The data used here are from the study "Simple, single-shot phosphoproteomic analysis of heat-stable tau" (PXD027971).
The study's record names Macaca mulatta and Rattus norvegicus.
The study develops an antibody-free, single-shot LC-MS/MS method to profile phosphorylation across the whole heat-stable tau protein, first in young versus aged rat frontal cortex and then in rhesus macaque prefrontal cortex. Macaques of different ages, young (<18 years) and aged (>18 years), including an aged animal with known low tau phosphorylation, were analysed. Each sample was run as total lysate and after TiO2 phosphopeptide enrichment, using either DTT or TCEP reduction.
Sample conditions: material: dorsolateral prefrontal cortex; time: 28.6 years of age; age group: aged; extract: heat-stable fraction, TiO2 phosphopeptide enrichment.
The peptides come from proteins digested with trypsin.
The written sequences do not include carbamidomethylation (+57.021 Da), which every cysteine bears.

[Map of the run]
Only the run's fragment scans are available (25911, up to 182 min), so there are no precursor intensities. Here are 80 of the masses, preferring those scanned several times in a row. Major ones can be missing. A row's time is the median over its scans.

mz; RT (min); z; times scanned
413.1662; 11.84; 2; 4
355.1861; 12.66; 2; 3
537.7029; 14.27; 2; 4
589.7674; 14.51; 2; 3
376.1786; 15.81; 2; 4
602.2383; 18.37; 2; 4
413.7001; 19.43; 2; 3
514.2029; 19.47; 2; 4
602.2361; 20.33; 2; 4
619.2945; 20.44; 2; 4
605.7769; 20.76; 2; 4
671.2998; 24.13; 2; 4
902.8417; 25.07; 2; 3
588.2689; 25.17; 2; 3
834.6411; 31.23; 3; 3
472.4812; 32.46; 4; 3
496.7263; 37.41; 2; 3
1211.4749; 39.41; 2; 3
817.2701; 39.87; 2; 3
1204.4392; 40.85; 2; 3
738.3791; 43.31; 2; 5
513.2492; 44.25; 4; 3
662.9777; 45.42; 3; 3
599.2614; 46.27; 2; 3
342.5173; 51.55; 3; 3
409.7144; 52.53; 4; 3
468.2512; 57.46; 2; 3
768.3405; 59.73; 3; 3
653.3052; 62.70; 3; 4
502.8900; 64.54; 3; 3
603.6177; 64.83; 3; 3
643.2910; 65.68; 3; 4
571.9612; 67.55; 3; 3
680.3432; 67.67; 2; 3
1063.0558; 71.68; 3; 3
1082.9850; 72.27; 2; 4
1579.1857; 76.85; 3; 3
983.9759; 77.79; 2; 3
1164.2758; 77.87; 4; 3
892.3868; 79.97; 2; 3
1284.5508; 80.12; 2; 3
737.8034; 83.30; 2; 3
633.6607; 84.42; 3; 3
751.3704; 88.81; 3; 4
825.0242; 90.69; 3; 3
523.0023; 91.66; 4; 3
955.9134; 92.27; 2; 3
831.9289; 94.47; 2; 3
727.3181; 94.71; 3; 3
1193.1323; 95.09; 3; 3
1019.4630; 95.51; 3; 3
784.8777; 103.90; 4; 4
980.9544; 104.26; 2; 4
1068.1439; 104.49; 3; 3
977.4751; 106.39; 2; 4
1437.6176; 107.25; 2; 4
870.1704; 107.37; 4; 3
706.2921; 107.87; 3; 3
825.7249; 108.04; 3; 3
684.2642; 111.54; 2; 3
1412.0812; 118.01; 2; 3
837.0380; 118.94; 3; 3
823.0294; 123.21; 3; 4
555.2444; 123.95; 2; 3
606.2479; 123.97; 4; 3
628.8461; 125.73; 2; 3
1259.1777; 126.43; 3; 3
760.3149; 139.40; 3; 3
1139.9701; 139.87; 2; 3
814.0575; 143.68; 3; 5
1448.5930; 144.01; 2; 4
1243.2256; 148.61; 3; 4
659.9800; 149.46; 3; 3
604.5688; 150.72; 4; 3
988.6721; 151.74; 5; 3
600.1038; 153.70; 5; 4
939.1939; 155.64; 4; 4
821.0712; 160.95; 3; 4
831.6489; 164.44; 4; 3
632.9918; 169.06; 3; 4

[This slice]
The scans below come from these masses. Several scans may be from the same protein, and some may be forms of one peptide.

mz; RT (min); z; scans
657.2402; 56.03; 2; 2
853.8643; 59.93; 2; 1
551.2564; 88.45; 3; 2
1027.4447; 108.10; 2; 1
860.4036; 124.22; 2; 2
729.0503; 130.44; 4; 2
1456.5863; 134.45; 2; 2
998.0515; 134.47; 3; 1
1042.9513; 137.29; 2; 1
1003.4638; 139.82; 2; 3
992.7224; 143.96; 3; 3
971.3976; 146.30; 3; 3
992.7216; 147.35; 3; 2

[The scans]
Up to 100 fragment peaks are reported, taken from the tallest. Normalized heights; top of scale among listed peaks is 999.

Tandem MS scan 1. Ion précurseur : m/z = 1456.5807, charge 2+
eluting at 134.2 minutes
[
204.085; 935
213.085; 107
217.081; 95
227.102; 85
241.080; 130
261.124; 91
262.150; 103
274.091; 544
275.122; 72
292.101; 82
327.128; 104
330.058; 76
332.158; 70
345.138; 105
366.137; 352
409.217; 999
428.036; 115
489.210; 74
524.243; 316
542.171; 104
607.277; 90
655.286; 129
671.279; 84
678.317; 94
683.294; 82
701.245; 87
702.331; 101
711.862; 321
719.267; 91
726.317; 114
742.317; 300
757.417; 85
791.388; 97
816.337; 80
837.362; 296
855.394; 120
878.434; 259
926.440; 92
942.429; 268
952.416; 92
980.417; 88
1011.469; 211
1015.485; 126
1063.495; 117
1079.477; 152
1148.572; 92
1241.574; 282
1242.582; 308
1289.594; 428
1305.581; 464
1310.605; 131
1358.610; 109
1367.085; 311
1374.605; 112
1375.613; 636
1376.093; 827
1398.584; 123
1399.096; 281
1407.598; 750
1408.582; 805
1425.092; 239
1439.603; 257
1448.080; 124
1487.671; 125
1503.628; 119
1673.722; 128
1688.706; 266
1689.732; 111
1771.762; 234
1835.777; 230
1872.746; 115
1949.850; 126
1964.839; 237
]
Candidate peptides:
- SEQSSMSIEFGQES(ph)PEHSLAM(ox)DFSR	90%
Protein: Microtubule-associated protein 1B (EGK_16567, G7MU92)
Ions assigned:
- 409.217: y3
- 1408.582: y12-CH4SO
- 1407.598: p-H3PO4 2+
- 1305.581: y11
- 524.243: y4
- 742.317: y6
- 942.429: y8
- 878.434: y8-CH4SO
- 1964.839: y17-H3PO4
- 1835.777: y16-H3PO4
- 1015.485: y9-CH4SO
- 1448.080: p-NH3 2+
- 855.394: y7
- 1872.746: b17-H3PO4
- 1374.605: y12-H3PO4
- 345.138: b3
- 327.128: b3-H2O
- 262.150: y2
- 217.081: b2
- 678.317: y6-CH4SO
- 719.267: b7-H2O
- 607.277: y5-CH4SO
- 671.279: y5

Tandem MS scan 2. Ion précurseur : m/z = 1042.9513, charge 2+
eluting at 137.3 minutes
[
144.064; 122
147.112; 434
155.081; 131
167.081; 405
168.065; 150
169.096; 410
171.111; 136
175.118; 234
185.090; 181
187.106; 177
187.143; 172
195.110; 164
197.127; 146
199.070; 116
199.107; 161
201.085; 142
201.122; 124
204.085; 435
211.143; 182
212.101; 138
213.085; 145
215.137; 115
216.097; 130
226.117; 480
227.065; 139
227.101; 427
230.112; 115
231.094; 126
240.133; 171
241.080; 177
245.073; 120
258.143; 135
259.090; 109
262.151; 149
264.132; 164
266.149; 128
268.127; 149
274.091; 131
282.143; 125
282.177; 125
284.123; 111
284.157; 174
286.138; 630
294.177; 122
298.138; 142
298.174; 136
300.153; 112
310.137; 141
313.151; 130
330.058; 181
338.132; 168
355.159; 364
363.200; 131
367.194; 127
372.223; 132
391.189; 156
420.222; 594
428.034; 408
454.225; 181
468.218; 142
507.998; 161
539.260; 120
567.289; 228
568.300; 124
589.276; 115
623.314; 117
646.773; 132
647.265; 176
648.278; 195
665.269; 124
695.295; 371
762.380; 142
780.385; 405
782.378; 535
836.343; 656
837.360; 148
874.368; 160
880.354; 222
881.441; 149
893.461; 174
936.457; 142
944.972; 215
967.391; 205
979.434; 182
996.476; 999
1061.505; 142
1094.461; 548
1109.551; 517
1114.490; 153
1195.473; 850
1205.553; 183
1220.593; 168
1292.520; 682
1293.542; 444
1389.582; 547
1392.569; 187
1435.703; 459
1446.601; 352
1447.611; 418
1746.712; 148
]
Candidate peptides:
- LGDVS(ph)PTQIDVSQFGS(ph)FK	99%
Protein: Microtubule-associated protein 1B (EGK_16567, G7MU92)
Ions assigned:
- 996.476: y9-H3PO4
- 286.138: b3
- 420.222: y4-H3PO4
- 1094.461: y9
- 782.378: y7-H3PO4
- 1109.551: y10-H3PO4
- 1435.703: y13-H3PO4
- 147.112: y1
- 780.385: b8-H3PO4
- 567.289: y5-H3PO4
- 880.354: y7
- 1205.553: b11
- 979.434: y8
- 454.225: b5-H3PO4
- 647.265: y5-H2O
- 893.461: b9-H3PO4
- 881.441: y8-H3PO4
- 268.127: b3-H2O
- 171.111: b2
- 258.143: a3
- 363.200: y3-H3PO4
- 367.194: b4-H2O
- 665.269: y5
- 294.177: y2

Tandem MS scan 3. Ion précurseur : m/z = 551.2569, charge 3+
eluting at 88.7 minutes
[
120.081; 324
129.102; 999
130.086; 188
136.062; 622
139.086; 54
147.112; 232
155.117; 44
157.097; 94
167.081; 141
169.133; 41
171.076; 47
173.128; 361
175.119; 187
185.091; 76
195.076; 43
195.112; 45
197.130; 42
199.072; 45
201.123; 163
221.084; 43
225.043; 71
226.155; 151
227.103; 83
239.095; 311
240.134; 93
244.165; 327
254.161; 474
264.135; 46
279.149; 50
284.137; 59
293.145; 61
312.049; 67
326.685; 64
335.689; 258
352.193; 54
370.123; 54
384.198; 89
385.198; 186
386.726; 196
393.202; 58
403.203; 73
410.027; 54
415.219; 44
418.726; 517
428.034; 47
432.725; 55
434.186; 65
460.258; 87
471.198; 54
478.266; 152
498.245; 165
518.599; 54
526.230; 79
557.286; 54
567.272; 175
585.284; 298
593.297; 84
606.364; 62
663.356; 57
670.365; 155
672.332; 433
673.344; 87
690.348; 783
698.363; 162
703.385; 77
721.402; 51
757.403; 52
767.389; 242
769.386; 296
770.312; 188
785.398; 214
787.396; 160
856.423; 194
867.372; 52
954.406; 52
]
Candidate peptides:
- PRPM(ox)SISPPDFS(ph)PK	75%
- PRP(ox)MSISPPDFS(ph)PK	20%
The doubt is over which residue is modified.
Protein: Microtubule-associated protein 1B (EGK_16567, G7MU92)
Ions assigned, assuming the first:
- 129.102: y1-H2O
- 254.161: b2
- 672.332: y6-H3PO4
- 173.128: internal SI-CO
- 244.165: y2
- 120.081: imm. F
- 585.284: b5
- 769.386: y7-H3PO4
- 767.389: b7-H2O
- 147.112: y1
- 785.398: b7
- 856.423: y8-H3PO4
- 770.312: y6
- 130.086: y1-NH3
- 385.198: y7-H3PO4 2+
- 567.272: b5-H2O
- 498.245: b4
- 201.123: internal SI
- 698.363: b6
- 226.155: y2-H2O
- 167.081: internal SP-H2O
- 157.097: y3-H3PO4 2+
- 384.198: b7-H2O 2+
- 460.258: y4-H3PO4
- 185.091: internal SP
- 434.186: y7 2+
- 293.145: b5 2+
- 284.137: b5-H2O 2+
- 393.202: b7 2+
- 432.725: b8-H2O 2+
- 557.286: a5
- 518.599: p-H3PO4 3+
- 757.403: a7
- 954.406: y8
- 867.372: y7
- 721.402: b7-CH4SO
- 195.112: internal PP

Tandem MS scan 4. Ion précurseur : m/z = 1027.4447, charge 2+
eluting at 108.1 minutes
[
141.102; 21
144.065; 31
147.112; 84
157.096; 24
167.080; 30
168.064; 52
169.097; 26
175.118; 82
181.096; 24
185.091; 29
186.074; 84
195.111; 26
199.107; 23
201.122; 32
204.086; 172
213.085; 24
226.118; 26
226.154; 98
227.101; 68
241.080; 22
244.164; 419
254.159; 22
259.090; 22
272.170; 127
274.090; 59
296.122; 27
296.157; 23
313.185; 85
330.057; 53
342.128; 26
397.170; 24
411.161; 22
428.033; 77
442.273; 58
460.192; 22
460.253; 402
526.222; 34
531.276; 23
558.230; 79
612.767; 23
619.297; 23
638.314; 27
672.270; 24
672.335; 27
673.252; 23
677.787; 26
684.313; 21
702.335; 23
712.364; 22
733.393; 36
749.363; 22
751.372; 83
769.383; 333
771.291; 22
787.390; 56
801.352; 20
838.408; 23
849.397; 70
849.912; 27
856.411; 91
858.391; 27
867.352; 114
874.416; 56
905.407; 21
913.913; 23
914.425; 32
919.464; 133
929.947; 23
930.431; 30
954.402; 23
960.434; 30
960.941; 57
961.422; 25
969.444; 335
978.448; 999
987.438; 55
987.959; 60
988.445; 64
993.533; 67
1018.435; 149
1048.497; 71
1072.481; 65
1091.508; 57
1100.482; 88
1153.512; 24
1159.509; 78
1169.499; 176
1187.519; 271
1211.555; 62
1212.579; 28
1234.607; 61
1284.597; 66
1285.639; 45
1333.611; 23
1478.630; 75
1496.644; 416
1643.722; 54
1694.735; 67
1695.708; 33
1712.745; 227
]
Candidate peptides:
- EECPRPMSISPPDFS(ph)PK	99%
Protein: Microtubule-associated protein 1B (EGK_16567, G7MU92)
Ions assigned:
- 978.448: p-H3PO4 2+
- 244.164: y2
- 1496.644: b13
- 460.253: y4-H3PO4
- 769.383: y7-H3PO4
- 1187.519: b10
- 1712.745: b15-H3PO4
- 1169.499: b10-H2O
- 1018.435: p-H2O 2+
- 867.352: y7
- 226.154: y2-H2O
- 856.411: y8-H3PO4
- 1100.482: b9
- 313.185: y3-H3PO4
- 147.112: y1
- 558.230: y4
- 1478.630: b13-H2O
- 849.397: y15-H3PO4 2+
- 1072.481: a9
- 1643.722: b14
- 201.122: internal SI
- 167.080: internal SP-H2O
- 185.091: internal SP
- 672.335: y6-H3PO4
- 195.111: internal PP
- 157.096: internal SP-CO
- 672.270: b5
- 397.170: internal SPPD
- 213.085: internal PD
- 954.402: y8
- 673.252: y5
- 259.090: b2
- 411.161: y3
- 241.080: b2-H2O
- 254.159: internal PR
- 905.407: b16-H3PO4 2+

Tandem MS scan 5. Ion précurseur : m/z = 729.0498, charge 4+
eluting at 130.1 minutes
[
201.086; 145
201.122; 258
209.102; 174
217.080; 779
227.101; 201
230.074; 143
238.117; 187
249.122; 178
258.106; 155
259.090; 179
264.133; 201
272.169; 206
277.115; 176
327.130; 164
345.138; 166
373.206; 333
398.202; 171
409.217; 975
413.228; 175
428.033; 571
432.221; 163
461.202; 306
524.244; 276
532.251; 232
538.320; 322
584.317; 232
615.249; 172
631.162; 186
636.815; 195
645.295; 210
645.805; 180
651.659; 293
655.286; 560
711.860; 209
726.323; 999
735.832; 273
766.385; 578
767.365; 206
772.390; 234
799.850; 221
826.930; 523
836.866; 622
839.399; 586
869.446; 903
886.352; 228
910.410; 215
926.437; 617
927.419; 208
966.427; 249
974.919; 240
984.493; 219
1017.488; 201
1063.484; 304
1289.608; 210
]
Candidate peptides:
- SEQSSM(ox)SIEFGQES(ph)PEHSLAMDFSR as its M+1 isotope	98%
Protein: Microtubule-associated protein 1B (EGK_16567, G7MU92)
Ions assigned:
- 726.323: y6
- 409.217: y3
- 217.080: b2
- 836.866: y15-H3PO4 2+
- 926.437: y8
- 839.399: y7
- 655.286: y5
- 1063.484: y9
- 524.244: y4
- 201.122: internal SI
- 974.919: y17-H3PO4 2+
- 532.251: y9 2+
- 910.410: y16-H3PO4 2+
- 645.295: y11 2+
- 1289.608: y11
- 227.101: internal PE
- 249.122: internal EF-CO
- 277.115: internal EF
- 345.138: b3
- 327.130: b3-H2O
- 258.106: internal EQ

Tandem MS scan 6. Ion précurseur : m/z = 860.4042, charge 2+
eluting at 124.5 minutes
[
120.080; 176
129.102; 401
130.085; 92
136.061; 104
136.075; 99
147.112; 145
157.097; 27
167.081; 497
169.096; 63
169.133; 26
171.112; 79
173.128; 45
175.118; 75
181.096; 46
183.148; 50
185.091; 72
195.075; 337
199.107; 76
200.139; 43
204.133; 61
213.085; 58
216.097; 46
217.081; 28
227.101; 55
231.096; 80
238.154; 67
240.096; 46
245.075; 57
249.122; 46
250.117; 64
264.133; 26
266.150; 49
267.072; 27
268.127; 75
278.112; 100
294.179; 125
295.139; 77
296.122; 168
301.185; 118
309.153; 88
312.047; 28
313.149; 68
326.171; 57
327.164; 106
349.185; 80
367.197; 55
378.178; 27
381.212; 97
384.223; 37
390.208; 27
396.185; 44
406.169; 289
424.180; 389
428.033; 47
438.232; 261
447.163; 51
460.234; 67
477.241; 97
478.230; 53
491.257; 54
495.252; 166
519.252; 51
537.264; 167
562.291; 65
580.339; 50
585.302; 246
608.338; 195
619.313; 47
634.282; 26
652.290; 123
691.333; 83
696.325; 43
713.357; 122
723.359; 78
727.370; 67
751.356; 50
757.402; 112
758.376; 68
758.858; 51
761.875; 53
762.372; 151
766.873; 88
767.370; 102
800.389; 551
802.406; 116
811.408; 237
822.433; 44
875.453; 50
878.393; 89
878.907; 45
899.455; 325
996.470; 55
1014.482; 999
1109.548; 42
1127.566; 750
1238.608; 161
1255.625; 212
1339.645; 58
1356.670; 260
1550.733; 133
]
Candidate peptides:
- VS(ph)PTQIDVSQFGSFK	99%
Protein: Microtubule-associated protein 1B (EGK_16567, G7MU92)
Ions assigned:
- 1014.482: y9
- 1127.566: y10
- 800.389: y7
- 129.102: y1-H2O
- 899.455: y8
- 438.232: y4
- 1356.670: y12
- 585.302: y5
- 811.408: p-H3PO4 2+
- 1255.625: y11
- 608.338: b6-H3PO4
- 120.080: imm. F
- 495.252: b5-H3PO4
- 1238.608: y11-NH3
- 147.112: y1
- 294.179: y2
- 713.357: y6
- 327.164: internal PTQ
- 381.212: y3
- 130.085: y1-NH3
- 309.153: internal PTQ-H2O
- 171.112: internal PT-CO
- 723.359: b7-H3PO4
- 199.107: internal PT
- 727.370: y13 2+
- 169.096: b2-H3PO4
- 1339.645: y12-NH3
- 367.197: b4-H3PO4
- 996.470: y9-H2O
- 761.875: y14-H3PO4 2+
- 447.163: b4-H2O
- 266.150: b3-H3PO4
- 619.313: y11-H2O 2+
- 216.097: internal SQ
- 181.096: internal PT-H2O
- 822.433: b8-H3PO4
- 696.325: y6-NH3
- 1109.548: y10-H2O
- 267.072: b2

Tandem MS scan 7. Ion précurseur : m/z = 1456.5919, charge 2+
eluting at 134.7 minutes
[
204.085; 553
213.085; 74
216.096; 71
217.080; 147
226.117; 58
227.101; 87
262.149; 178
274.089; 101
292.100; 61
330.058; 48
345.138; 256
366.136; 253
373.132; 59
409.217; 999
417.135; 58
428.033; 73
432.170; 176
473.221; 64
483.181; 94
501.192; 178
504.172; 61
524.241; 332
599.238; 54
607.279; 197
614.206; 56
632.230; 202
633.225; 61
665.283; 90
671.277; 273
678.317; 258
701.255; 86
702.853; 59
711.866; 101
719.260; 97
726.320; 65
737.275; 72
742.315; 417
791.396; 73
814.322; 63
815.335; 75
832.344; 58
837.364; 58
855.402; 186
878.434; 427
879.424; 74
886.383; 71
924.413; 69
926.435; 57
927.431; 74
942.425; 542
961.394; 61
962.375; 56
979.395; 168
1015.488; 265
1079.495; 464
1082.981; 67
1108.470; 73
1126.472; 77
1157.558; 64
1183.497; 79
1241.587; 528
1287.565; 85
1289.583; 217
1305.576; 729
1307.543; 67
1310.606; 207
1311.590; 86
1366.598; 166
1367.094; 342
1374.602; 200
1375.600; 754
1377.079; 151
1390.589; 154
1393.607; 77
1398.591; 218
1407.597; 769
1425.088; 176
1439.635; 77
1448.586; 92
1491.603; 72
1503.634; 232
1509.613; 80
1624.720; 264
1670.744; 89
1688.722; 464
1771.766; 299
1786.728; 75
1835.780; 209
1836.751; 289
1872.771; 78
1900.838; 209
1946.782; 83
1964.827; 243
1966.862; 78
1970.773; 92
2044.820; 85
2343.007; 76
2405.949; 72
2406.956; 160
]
The same precursor as scan 1. Recurring here: that scan's y2, y3, y4, y5, y6, y7, y8 and y11.
Candidate peptides:
- SEQSSMSIEFGQES(ph)PEHSLAM(ox)DFSR	99%
Protein: Microtubule-associated protein 1B (EGK_16567, G7MU92)
Ions assigned:
- 409.217: y3
- 1407.597: p-H3PO4 2+
- 1305.576: y11
- 942.425: y8
- 1241.587: y11-CH4SO
- 1079.495: y9
- 1688.722: y15-H3PO4
- 878.434: y8-CH4SO
- 742.315: y6
- 524.241: y4
- 671.277: y5
- 1015.488: y9-CH4SO
- 678.317: y6-CH4SO
- 345.138: b3
- 1964.827: y17-H3PO4
- 1503.634: y13-H3PO4
- 1835.780: y16-H3PO4
- 632.230: b6-H2O
- 1374.602: y12-H3PO4
- 607.279: y5-CH4SO
- 855.402: y7
- 501.192: b5-H2O
- 262.149: y2
- 432.170: b4
- 979.395: b9
- 2406.956: b22-H3PO4 isotope
- 217.080: b2
- 719.260: b7-H2O
- 1970.773: b17
- 227.101: internal PE
- 2044.820: y17-H2O
- 1287.565: y11-H2O
- 1509.613: b14-H3PO4
- 1183.497: b11
- 1872.771: b17-H3PO4
- 1126.472: b10
- 1786.728: y15
- 791.396: y7-CH4SO
- 1108.470: b10-H2O
- 737.275: b7
- 2405.949: b22-H3PO4
- 216.096: internal QS
- 924.413: y8-H2O
- 1082.981: y19-H3PO4 2+
- 961.394: b9-H2O
- 633.225: b6-NH3
- 832.344: b8-H2O
- 962.375: b9-NH3

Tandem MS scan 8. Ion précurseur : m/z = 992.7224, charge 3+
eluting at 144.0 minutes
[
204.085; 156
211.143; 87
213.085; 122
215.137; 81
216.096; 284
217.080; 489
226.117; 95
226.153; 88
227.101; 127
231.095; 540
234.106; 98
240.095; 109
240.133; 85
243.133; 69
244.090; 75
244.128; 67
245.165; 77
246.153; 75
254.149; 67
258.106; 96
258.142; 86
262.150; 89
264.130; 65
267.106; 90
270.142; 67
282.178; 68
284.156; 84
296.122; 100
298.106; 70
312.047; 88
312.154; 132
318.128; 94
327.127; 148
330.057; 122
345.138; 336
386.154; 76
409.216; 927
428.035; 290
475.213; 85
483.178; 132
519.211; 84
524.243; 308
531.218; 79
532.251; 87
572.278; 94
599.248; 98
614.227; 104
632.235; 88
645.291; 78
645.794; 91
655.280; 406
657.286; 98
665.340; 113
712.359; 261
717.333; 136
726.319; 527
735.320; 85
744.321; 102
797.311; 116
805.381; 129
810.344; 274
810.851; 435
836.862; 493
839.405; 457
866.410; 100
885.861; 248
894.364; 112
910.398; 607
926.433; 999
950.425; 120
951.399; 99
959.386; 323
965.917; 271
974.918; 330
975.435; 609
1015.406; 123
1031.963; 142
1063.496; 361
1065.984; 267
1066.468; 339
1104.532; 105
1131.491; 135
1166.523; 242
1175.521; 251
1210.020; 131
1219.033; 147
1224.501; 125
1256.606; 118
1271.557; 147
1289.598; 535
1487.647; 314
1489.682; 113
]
Candidate peptides:
- SEQSSMS(ph)IEFGQES(ph)PEHSLAMDFSR	35%
- SEQSS(ph)MSIEFGQES(ph)PEHSLAMDFSR	35%
- SEQS(ph)SMSIEFGQES(ph)PEHSLAMDFSR	25%
The doubt is over which residue is modified.
Protein: Microtubule-associated protein 1B (EGK_16567, G7MU92)
Ions assigned, assuming the first:
- 926.433: y8
- 409.216: y3
- 910.398: y16-H3PO4 2+
- 1289.598: y11
- 726.319: y6
- 836.862: y15-H3PO4 2+
- 217.080: b2
- 839.405: y7
- 655.280: y5
- 1063.496: y9
- 345.138: b3
- 974.918: y17-H3PO4 2+
- 959.386: y16 2+
- 1487.647: y13-H3PO4
- 524.243: y4
- 216.096: internal QS
- 1175.521: y10-NH3
- 885.861: y15 2+
- 327.127: b3-H2O
- 1271.557: y11-H2O
- 227.101: internal PE
- 1015.406: y17-NH3 2+
- 240.095: internal EQ-H2O
- 744.321: y13-H3PO4 2+
- 258.106: internal EQ
- 645.794: y11 2+ isotope
- 267.106: internal EH
- 262.150: y2
- 632.235: b6-H2O
- 532.251: y9 2+
- 215.137: internal IE-CO
- 645.291: y11 2+
- 243.133: internal IE

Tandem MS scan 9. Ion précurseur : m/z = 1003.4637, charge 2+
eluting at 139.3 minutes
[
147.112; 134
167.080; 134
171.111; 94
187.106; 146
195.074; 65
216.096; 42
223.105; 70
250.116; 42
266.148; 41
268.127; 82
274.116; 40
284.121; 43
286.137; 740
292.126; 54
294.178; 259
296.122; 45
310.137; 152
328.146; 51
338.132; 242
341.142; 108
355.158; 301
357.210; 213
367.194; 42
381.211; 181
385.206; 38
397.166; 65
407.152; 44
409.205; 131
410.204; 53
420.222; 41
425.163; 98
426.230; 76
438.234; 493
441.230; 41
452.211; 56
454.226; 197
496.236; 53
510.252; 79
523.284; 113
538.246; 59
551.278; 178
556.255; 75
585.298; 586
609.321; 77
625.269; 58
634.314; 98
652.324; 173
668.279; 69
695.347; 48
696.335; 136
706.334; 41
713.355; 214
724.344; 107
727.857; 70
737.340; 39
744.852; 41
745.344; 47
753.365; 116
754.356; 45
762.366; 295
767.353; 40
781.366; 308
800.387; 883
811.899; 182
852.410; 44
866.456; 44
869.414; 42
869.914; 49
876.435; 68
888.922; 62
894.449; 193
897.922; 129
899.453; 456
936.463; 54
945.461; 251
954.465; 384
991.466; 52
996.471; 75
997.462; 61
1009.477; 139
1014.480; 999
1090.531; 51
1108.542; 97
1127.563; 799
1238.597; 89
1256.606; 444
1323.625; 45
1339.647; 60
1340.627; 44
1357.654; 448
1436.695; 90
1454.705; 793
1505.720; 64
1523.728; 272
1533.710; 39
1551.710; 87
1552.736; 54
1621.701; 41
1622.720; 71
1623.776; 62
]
Against scan 2, this peptide measures about 78.98 Da lighter. Shared peaks include scan 2's b2, b3, y1 and y2.
Candidate peptides:
- LGDVSPT(ph)Q(deam)IDVSQFGSFK	90%
Protein: Microtubule-associated protein 1B (EGK_16567, G7MU92)
Ions assigned:
- 1014.480: y9
- 800.387: y7
- 1127.563: y10
- 286.137: b3
- 585.298: y5
- 438.234: y4
- 899.453: y8
- 1256.606: y11
- 954.465: p-H3PO4 2+
- 781.366: b8-H3PO4
- 762.366: y14-H3PO4 2+
- 1523.728: y14-H3PO4
- 294.178: y2
- 713.355: y6
- 357.210: a4
- 454.226: b5-H2O
- 894.449: b9-H3PO4
- 811.899: y15-H3PO4 2+
- 381.211: y3
- 551.278: b6-H2O
- 652.324: b7-H3PO4
- 187.106: internal VS
- 1009.477: b10-H3PO4
- 696.335: y6-NH3
- 147.112: y1
- 897.922: y17-H3PO4 2+
- 1108.542: b11-H3PO4
- 171.111: b2
- 1436.695: y13-H3PO4
- 1238.597: y11-H2O
- 268.127: b3-H2O
- 996.471: y9-H2O
- 997.462: y9-NH3
- 1339.647: y12-H3PO4
- 292.126: internal FGS
- 869.914: y16-H3PO4 2+ isotope
- 695.347: y6-H2O
- 1323.625: b13-H3PO4
- 216.096: internal SQ
- 367.194: b4-H2O
- 869.414: y16-H3PO4 2+
- 420.222: y4-H2O
- 1621.701: y14
- 274.116: internal FGS-H2O
- 385.206: b4

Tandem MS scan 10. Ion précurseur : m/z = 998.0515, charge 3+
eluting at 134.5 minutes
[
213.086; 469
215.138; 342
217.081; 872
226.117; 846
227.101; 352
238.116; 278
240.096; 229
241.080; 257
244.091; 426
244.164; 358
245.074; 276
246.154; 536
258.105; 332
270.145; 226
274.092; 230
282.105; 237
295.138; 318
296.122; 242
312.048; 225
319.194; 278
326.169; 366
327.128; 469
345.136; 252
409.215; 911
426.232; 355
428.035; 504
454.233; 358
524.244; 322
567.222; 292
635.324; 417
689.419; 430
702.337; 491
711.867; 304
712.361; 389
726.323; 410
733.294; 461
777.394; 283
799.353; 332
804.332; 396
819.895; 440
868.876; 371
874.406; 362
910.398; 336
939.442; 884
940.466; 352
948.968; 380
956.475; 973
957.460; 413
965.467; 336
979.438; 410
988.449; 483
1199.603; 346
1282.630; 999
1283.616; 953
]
Candidate peptides:
- SEQSSM(ox)S(ph)IEFGQES(ph)PEHSLAMDFSR	35%
- SEQSS(ph)M(ox)SIEFGQES(ph)PEHSLAMDFSR	20%
- SEQS(ph)SM(ox)SIEFGQES(ph)PEHSLAMDFSR	15%
- SEQSSM(ox)SIEFGQES(ph)PEHS(ph)LAMDFSR	5%
The doubt is over which residue is modified.
Protein: Microtubule-associated protein 1B (EGK_16567, G7MU92), if the peptide is right
Ions assigned, assuming the first:
- 409.215: y3
- 217.081: b2
- 327.128: b3-H2O
- 726.323: y6
- 910.398: y16-H3PO4 2+
- 524.244: y4
- 345.136: b3

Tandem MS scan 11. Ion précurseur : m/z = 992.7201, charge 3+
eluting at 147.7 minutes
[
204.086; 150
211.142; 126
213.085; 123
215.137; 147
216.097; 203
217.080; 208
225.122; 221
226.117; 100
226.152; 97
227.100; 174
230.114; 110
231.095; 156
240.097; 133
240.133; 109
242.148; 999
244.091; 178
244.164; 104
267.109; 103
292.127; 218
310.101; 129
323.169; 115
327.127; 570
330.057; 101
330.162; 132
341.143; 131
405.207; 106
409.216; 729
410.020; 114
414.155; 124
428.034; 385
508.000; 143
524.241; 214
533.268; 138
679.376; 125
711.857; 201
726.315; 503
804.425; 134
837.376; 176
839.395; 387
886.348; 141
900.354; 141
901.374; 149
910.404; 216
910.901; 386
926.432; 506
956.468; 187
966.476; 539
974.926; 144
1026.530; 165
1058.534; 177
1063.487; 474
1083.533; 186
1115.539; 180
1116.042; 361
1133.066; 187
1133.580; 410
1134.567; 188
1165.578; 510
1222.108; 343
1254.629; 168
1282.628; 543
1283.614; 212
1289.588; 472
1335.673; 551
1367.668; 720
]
Candidate peptides:
- SEQS(ph)SMSIEFGQES(ph)PEHSLAMDFSR	30%
- SEQSSMS(ph)IEFGQES(ph)PEHSLAMDFSR	30%
- SEQSS(ph)MSIEFGQES(ph)PEHSLAMDFSR	20%
- S(ph)EQSSMSIEFGQES(ph)PEHSLAMDFSR	10%
The doubt is over which residue is modified.
Protein: Microtubule-associated protein 1B (EGK_16567, G7MU92)
Ions assigned, assuming the first:
- 409.216: y3
- 327.127: b3-H2O
- 926.432: y8
- 726.315: y6
- 1063.487: y9
- 1289.588: y11
- 839.395: y7
- 910.901: y16-H3PO4 2+ isotope
- 910.404: y16-H3PO4 2+
- 524.241: y4
- 217.080: b2
- 974.926: y17-H3PO4 2+
- 330.162: internal SIE
- 414.155: b4-H3PO4

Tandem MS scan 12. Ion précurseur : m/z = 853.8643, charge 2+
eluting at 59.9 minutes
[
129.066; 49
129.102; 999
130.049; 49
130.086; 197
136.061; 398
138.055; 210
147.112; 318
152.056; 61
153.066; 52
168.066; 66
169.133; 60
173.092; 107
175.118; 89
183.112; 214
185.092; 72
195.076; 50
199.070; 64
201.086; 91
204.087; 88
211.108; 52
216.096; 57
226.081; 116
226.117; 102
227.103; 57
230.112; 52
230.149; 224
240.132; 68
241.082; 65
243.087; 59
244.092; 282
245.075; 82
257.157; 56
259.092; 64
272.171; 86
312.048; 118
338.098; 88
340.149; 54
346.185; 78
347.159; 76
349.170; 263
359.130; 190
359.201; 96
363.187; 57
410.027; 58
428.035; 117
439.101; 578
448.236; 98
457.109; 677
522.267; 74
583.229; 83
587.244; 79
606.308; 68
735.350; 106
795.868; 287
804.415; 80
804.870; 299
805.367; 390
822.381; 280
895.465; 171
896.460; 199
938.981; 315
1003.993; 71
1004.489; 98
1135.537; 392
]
Candidate peptides:
- EDTKMS(ph)ISEGTVSDK	98%
Protein: Microtubule-associated protein 1B (EGK_16567, G7MU92)
Ions assigned:
- 129.102: y1-H2O
- 1135.537: y11-H3PO4
- 805.367: p-H3PO4 2+ isotope
- 147.112: y1
- 804.870: p-H3PO4 2+
- 822.381: y8
- 349.170: y3
- 130.086: y1-NH3
- 735.350: y7
- 1004.489: y10-H3PO4
- 448.236: y4
- 245.075: b2
- 587.244: b5-H2O
- 606.308: y6

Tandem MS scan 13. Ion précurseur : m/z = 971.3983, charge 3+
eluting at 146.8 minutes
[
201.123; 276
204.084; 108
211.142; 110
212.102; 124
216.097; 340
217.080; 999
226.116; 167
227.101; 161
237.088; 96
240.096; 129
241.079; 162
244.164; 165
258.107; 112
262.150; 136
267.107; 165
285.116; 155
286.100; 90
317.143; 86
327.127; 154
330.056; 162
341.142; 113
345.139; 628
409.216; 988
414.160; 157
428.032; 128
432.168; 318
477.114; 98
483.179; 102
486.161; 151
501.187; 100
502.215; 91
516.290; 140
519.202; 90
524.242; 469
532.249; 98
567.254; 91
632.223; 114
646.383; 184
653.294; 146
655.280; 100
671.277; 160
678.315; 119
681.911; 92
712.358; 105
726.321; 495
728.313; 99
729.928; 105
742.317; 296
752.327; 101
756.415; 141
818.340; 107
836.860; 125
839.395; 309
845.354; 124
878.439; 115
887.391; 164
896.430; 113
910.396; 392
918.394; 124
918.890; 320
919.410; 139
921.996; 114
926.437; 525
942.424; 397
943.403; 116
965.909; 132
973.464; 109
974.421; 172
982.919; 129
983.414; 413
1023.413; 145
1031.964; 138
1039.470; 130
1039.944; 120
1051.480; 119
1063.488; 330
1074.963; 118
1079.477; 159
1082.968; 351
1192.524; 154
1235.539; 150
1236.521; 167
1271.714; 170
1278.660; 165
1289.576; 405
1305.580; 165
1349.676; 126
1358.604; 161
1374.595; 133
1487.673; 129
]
The same neutral mass as scan 7, at another charge, but 12 min later. A modification may sit on another residue here, which would move the fragments between the two sites. The peaks in common include that scan's b2, b3, b4, y2, y3 and y4.
Candidate peptides:
- SEQSSM(ox)SIEFGQES(ph)PEHSLAMDFSR	99%
Protein: Microtubule-associated protein 1B (EGK_16567, G7MU92)
Ions assigned:
- 217.080: b2
- 409.216: y3
- 345.139: b3
- 926.437: y8
- 726.321: y6
- 524.242: y4
- 1289.576: y11
- 910.396: y16-H3PO4 2+
- 216.097: internal QS
- 1063.488: y9
- 432.168: b4
- 839.395: y7
- 201.123: internal SI
- 267.107: internal EH
- 1358.604: y12-H3PO4
- 227.101: internal PE
- 414.160: b4-H2O
- 1192.524: y10
- 327.127: b3-H2O
- 1235.539: y22-H3PO4 2+
- 262.150: y2
- 240.096: internal EQ-H2O
- 836.860: y15-H3PO4 2+
- 1074.963: y19-H3PO4 2+
- 258.107: internal EQ
- 655.280: y5
- 501.187: b5-H2O
- 532.249: y9 2+
- 519.202: b5
- 317.143: a3

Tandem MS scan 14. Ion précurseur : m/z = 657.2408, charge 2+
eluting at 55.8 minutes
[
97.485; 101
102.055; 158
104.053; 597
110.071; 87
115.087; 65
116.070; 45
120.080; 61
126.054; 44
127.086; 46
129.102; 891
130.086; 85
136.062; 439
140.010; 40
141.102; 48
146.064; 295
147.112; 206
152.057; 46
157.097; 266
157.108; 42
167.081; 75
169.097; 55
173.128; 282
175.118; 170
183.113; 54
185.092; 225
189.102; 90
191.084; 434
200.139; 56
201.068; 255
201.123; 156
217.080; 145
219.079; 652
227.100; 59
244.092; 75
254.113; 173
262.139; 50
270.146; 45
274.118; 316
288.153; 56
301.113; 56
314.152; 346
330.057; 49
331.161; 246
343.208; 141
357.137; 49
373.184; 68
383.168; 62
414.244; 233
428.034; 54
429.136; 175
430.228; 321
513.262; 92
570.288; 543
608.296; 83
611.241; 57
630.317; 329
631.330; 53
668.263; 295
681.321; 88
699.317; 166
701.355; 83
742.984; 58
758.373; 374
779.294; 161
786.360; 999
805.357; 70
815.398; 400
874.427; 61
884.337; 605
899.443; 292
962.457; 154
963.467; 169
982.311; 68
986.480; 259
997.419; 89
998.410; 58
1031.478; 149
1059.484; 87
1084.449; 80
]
Candidate peptides:
- MSISEGT(ph)VS(ph)DK	85%
- MSIS(ph)EGTVS(ph)DK	15%
The doubt is over which residue is modified.
Protein: Microtubule-associated protein 1B (EGK_16567, G7MU92)
Ions assigned, assuming the first:
- 129.102: y1-H2O
- 219.079: b2
- 884.337: y8-H3PO4
- 104.053: imm. M
- 191.084: a2
- 314.152: b3-H2O
- 430.228: y4-H3PO4
- 668.263: y6-H3PO4
- 201.068: b2-H2O
- 331.161: y3-H3PO4
- 147.112: y1
- 429.136: y3
- 102.055: imm. E
- 997.419: y9-H3PO4
- 130.086: y1-NH3
- 1084.449: y10-H3PO4
- 982.311: y8
- 611.241: y5-H3PO4
- 288.153: internal SIS
- 262.139: y2
- 270.146: internal SIS-H2O

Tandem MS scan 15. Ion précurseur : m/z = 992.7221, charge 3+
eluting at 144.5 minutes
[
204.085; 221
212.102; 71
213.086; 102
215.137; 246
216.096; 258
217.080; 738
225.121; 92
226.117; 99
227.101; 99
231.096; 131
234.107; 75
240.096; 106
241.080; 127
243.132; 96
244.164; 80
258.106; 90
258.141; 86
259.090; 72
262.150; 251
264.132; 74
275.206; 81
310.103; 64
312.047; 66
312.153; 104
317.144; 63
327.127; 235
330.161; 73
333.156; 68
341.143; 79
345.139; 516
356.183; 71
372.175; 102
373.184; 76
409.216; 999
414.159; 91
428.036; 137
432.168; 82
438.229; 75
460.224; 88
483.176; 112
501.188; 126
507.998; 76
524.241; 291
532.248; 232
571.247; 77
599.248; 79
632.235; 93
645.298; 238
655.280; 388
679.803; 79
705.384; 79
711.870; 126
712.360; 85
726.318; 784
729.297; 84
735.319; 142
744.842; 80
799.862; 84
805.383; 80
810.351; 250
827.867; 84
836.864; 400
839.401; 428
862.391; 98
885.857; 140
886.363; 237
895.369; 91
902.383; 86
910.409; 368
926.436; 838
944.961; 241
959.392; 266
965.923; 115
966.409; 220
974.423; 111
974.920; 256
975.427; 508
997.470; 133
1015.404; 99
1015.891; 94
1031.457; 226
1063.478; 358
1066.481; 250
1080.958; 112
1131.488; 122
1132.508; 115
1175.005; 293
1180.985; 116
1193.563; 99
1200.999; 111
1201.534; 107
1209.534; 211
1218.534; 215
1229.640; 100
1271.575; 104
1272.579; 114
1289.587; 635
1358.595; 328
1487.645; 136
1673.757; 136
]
Relative to scan 13, this peptide measures about 63.97 Da heavier. The peaks in common include that scan's y4, y5, y6, y7, y8, y9, y9 2+ and y11.
Candidate peptides:
- SEQSSMS(ph)IEFGQES(ph)PEHSLAMDFSR	60%
- SEQSS(ph)MSIEFGQES(ph)PEHSLAMDFSR	35%
The doubt is over which residue is modified.
Protein: Microtubule-associated protein 1B (EGK_16567, G7MU92)
Ions assigned, assuming the first:
- 409.216: y3
- 926.436: y8
- 726.318: y6
- 217.080: b2
- 1289.587: y11
- 345.139: b3
- 975.427: y17-H3PO4 2+ isotope
- 839.401: y7
- 836.864: y15-H3PO4 2+
- 655.280: y5
- 910.409: y16-H3PO4 2+
- 1063.478: y9
- 1358.595: y12-H3PO4
- 524.241: y4
- 959.392: y16 2+
- 216.096: internal QS
- 974.920: y17-H3PO4 2+
- 262.150: y2
- 215.137: internal IE-CO
- 645.298: y11 2+
- 886.363: y15 2+ isotope
- 327.127: b3-H2O
- 532.248: y9 2+
- 1031.457: y18-H3PO4 2+
- 885.857: y15 2+
- 1487.645: y13-H3PO4
- 501.188: b5-H2O
- 1272.579: y11-NH3
- 240.096: internal EQ-H2O
- 1271.575: y11-H2O
- 227.101: internal PE
- 1015.404: y17-NH3 2+
- 243.132: internal IE
- 632.235: b6-H2O
- 225.121: internal IE-H2O
- 414.159: b4-H2O
- 258.106: internal EQ
- 432.168: b4
- 679.803: y12-H3PO4 2+
- 333.156: internal FGQ
- 317.144: a3

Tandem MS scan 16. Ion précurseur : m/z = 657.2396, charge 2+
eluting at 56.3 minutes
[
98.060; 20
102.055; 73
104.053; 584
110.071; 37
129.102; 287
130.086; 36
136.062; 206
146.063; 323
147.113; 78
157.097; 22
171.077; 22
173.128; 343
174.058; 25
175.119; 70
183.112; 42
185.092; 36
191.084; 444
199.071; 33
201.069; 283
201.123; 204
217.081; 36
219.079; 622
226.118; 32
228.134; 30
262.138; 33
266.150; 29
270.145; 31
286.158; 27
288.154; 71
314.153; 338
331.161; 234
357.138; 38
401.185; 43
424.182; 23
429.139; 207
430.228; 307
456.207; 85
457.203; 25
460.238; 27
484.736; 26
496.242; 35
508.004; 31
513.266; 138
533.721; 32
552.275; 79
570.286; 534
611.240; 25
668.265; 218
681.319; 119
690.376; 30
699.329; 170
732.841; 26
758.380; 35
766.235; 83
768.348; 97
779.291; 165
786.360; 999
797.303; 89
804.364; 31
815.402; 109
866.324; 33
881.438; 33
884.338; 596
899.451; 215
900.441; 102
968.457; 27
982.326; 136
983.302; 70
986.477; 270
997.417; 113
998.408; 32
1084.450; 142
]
The same precursor as scan 14. Recurring here: that scan's b2, y1, y2, y3 and y8.
Candidate peptides:
- MSISEGT(ph)VS(ph)DK	95%
Protein: Microtubule-associated protein 1B (EGK_16567, G7MU92)
Ions assigned:
- 219.079: b2
- 884.338: y8-H3PO4
- 104.053: imm. M
- 191.084: a2
- 173.128: internal SI-CO
- 314.153: b3-H2O
- 430.228: y4-H3PO4
- 129.102: y1-H2O
- 201.069: b2-H2O
- 331.161: y3-H3PO4
- 668.265: y6-H3PO4
- 429.139: y3
- 201.123: internal SI
- 1084.450: y10-H3PO4
- 982.326: y8
- 997.417: y9-H3PO4
- 797.303: y7-H3PO4
- 766.235: y6
- 147.113: y1
- 102.055: imm. E
- 288.154: internal SIS
- 401.185: b4-H2O
- 183.112: internal SI-H2O
- 217.081: internal SE
- 130.086: y1-NH3
- 199.071: internal SE-H2O
- 262.138: y2
- 270.145: internal SIS-H2O
- 611.240: y5-H3PO4

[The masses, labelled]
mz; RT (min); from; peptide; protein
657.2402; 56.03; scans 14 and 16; MSISEGT(ph)VS(ph)DK; Microtubule-associated protein 1B (G7MU92)
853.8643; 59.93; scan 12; EDTKMS(ph)ISEGTVSDK; Microtubule-associated protein 1B (G7MU92)
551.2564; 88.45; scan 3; PRPM(ox)SISPPDFS(ph)PK (site uncertain); Microtubule-associated protein 1B (G7MU92)
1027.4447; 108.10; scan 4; EECPRPMSISPPDFS(ph)PK; Microtubule-associated protein 1B (G7MU92)
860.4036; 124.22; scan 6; VS(ph)PTQIDVSQFGSFK; Microtubule-associated protein 1B (G7MU92)
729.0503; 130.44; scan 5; SEQSSM(ox)SIEFGQES(ph)PEHSLAMDFSR as its M+1 isotope; Microtubule-associated protein 1B (G7MU92)
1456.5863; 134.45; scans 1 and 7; SEQSSMSIEFGQES(ph)PEHSLAM(ox)DFSR; Microtubule-associated protein 1B (G7MU92)
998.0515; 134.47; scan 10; SEQSSM(ox)S(ph)IEFGQES(ph)PEHSLAMDFSR (only a guess); Microtubule-associated protein 1B (G7MU92), if the peptide is right
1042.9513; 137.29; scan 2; LGDVS(ph)PTQIDVSQFGS(ph)FK; Microtubule-associated protein 1B (G7MU92)
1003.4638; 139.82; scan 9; LGDVSPT(ph)Q(deam)IDVSQFGSFK; Microtubule-associated protein 1B (G7MU92)
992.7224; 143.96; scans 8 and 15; SEQSSMS(ph)IEFGQES(ph)PEHSLAMDFSR (site uncertain); Microtubule-associated protein 1B (G7MU92)
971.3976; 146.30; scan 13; SEQSSM(ox)SIEFGQES(ph)PEHSLAMDFSR; Microtubule-associated protein 1B (G7MU92)
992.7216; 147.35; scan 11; SEQS(ph)SMSIEFGQES(ph)PEHSLAMDFSR (site uncertain); Microtubule-associated protein 1B (G7MU92)

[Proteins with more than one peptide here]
- Scans 1, 2, 3, 4, 5, 6, 7, 8, 9, 11, 12, 13, 14, 15 and 16: 7 peptides of Microtubule-associated protein 1B (EGK_16567, G7MU92). These scans cover residues 1497-1529, 1611-1627 and 1640-1664 of its 2468 residues. Scan 10 may belong here too.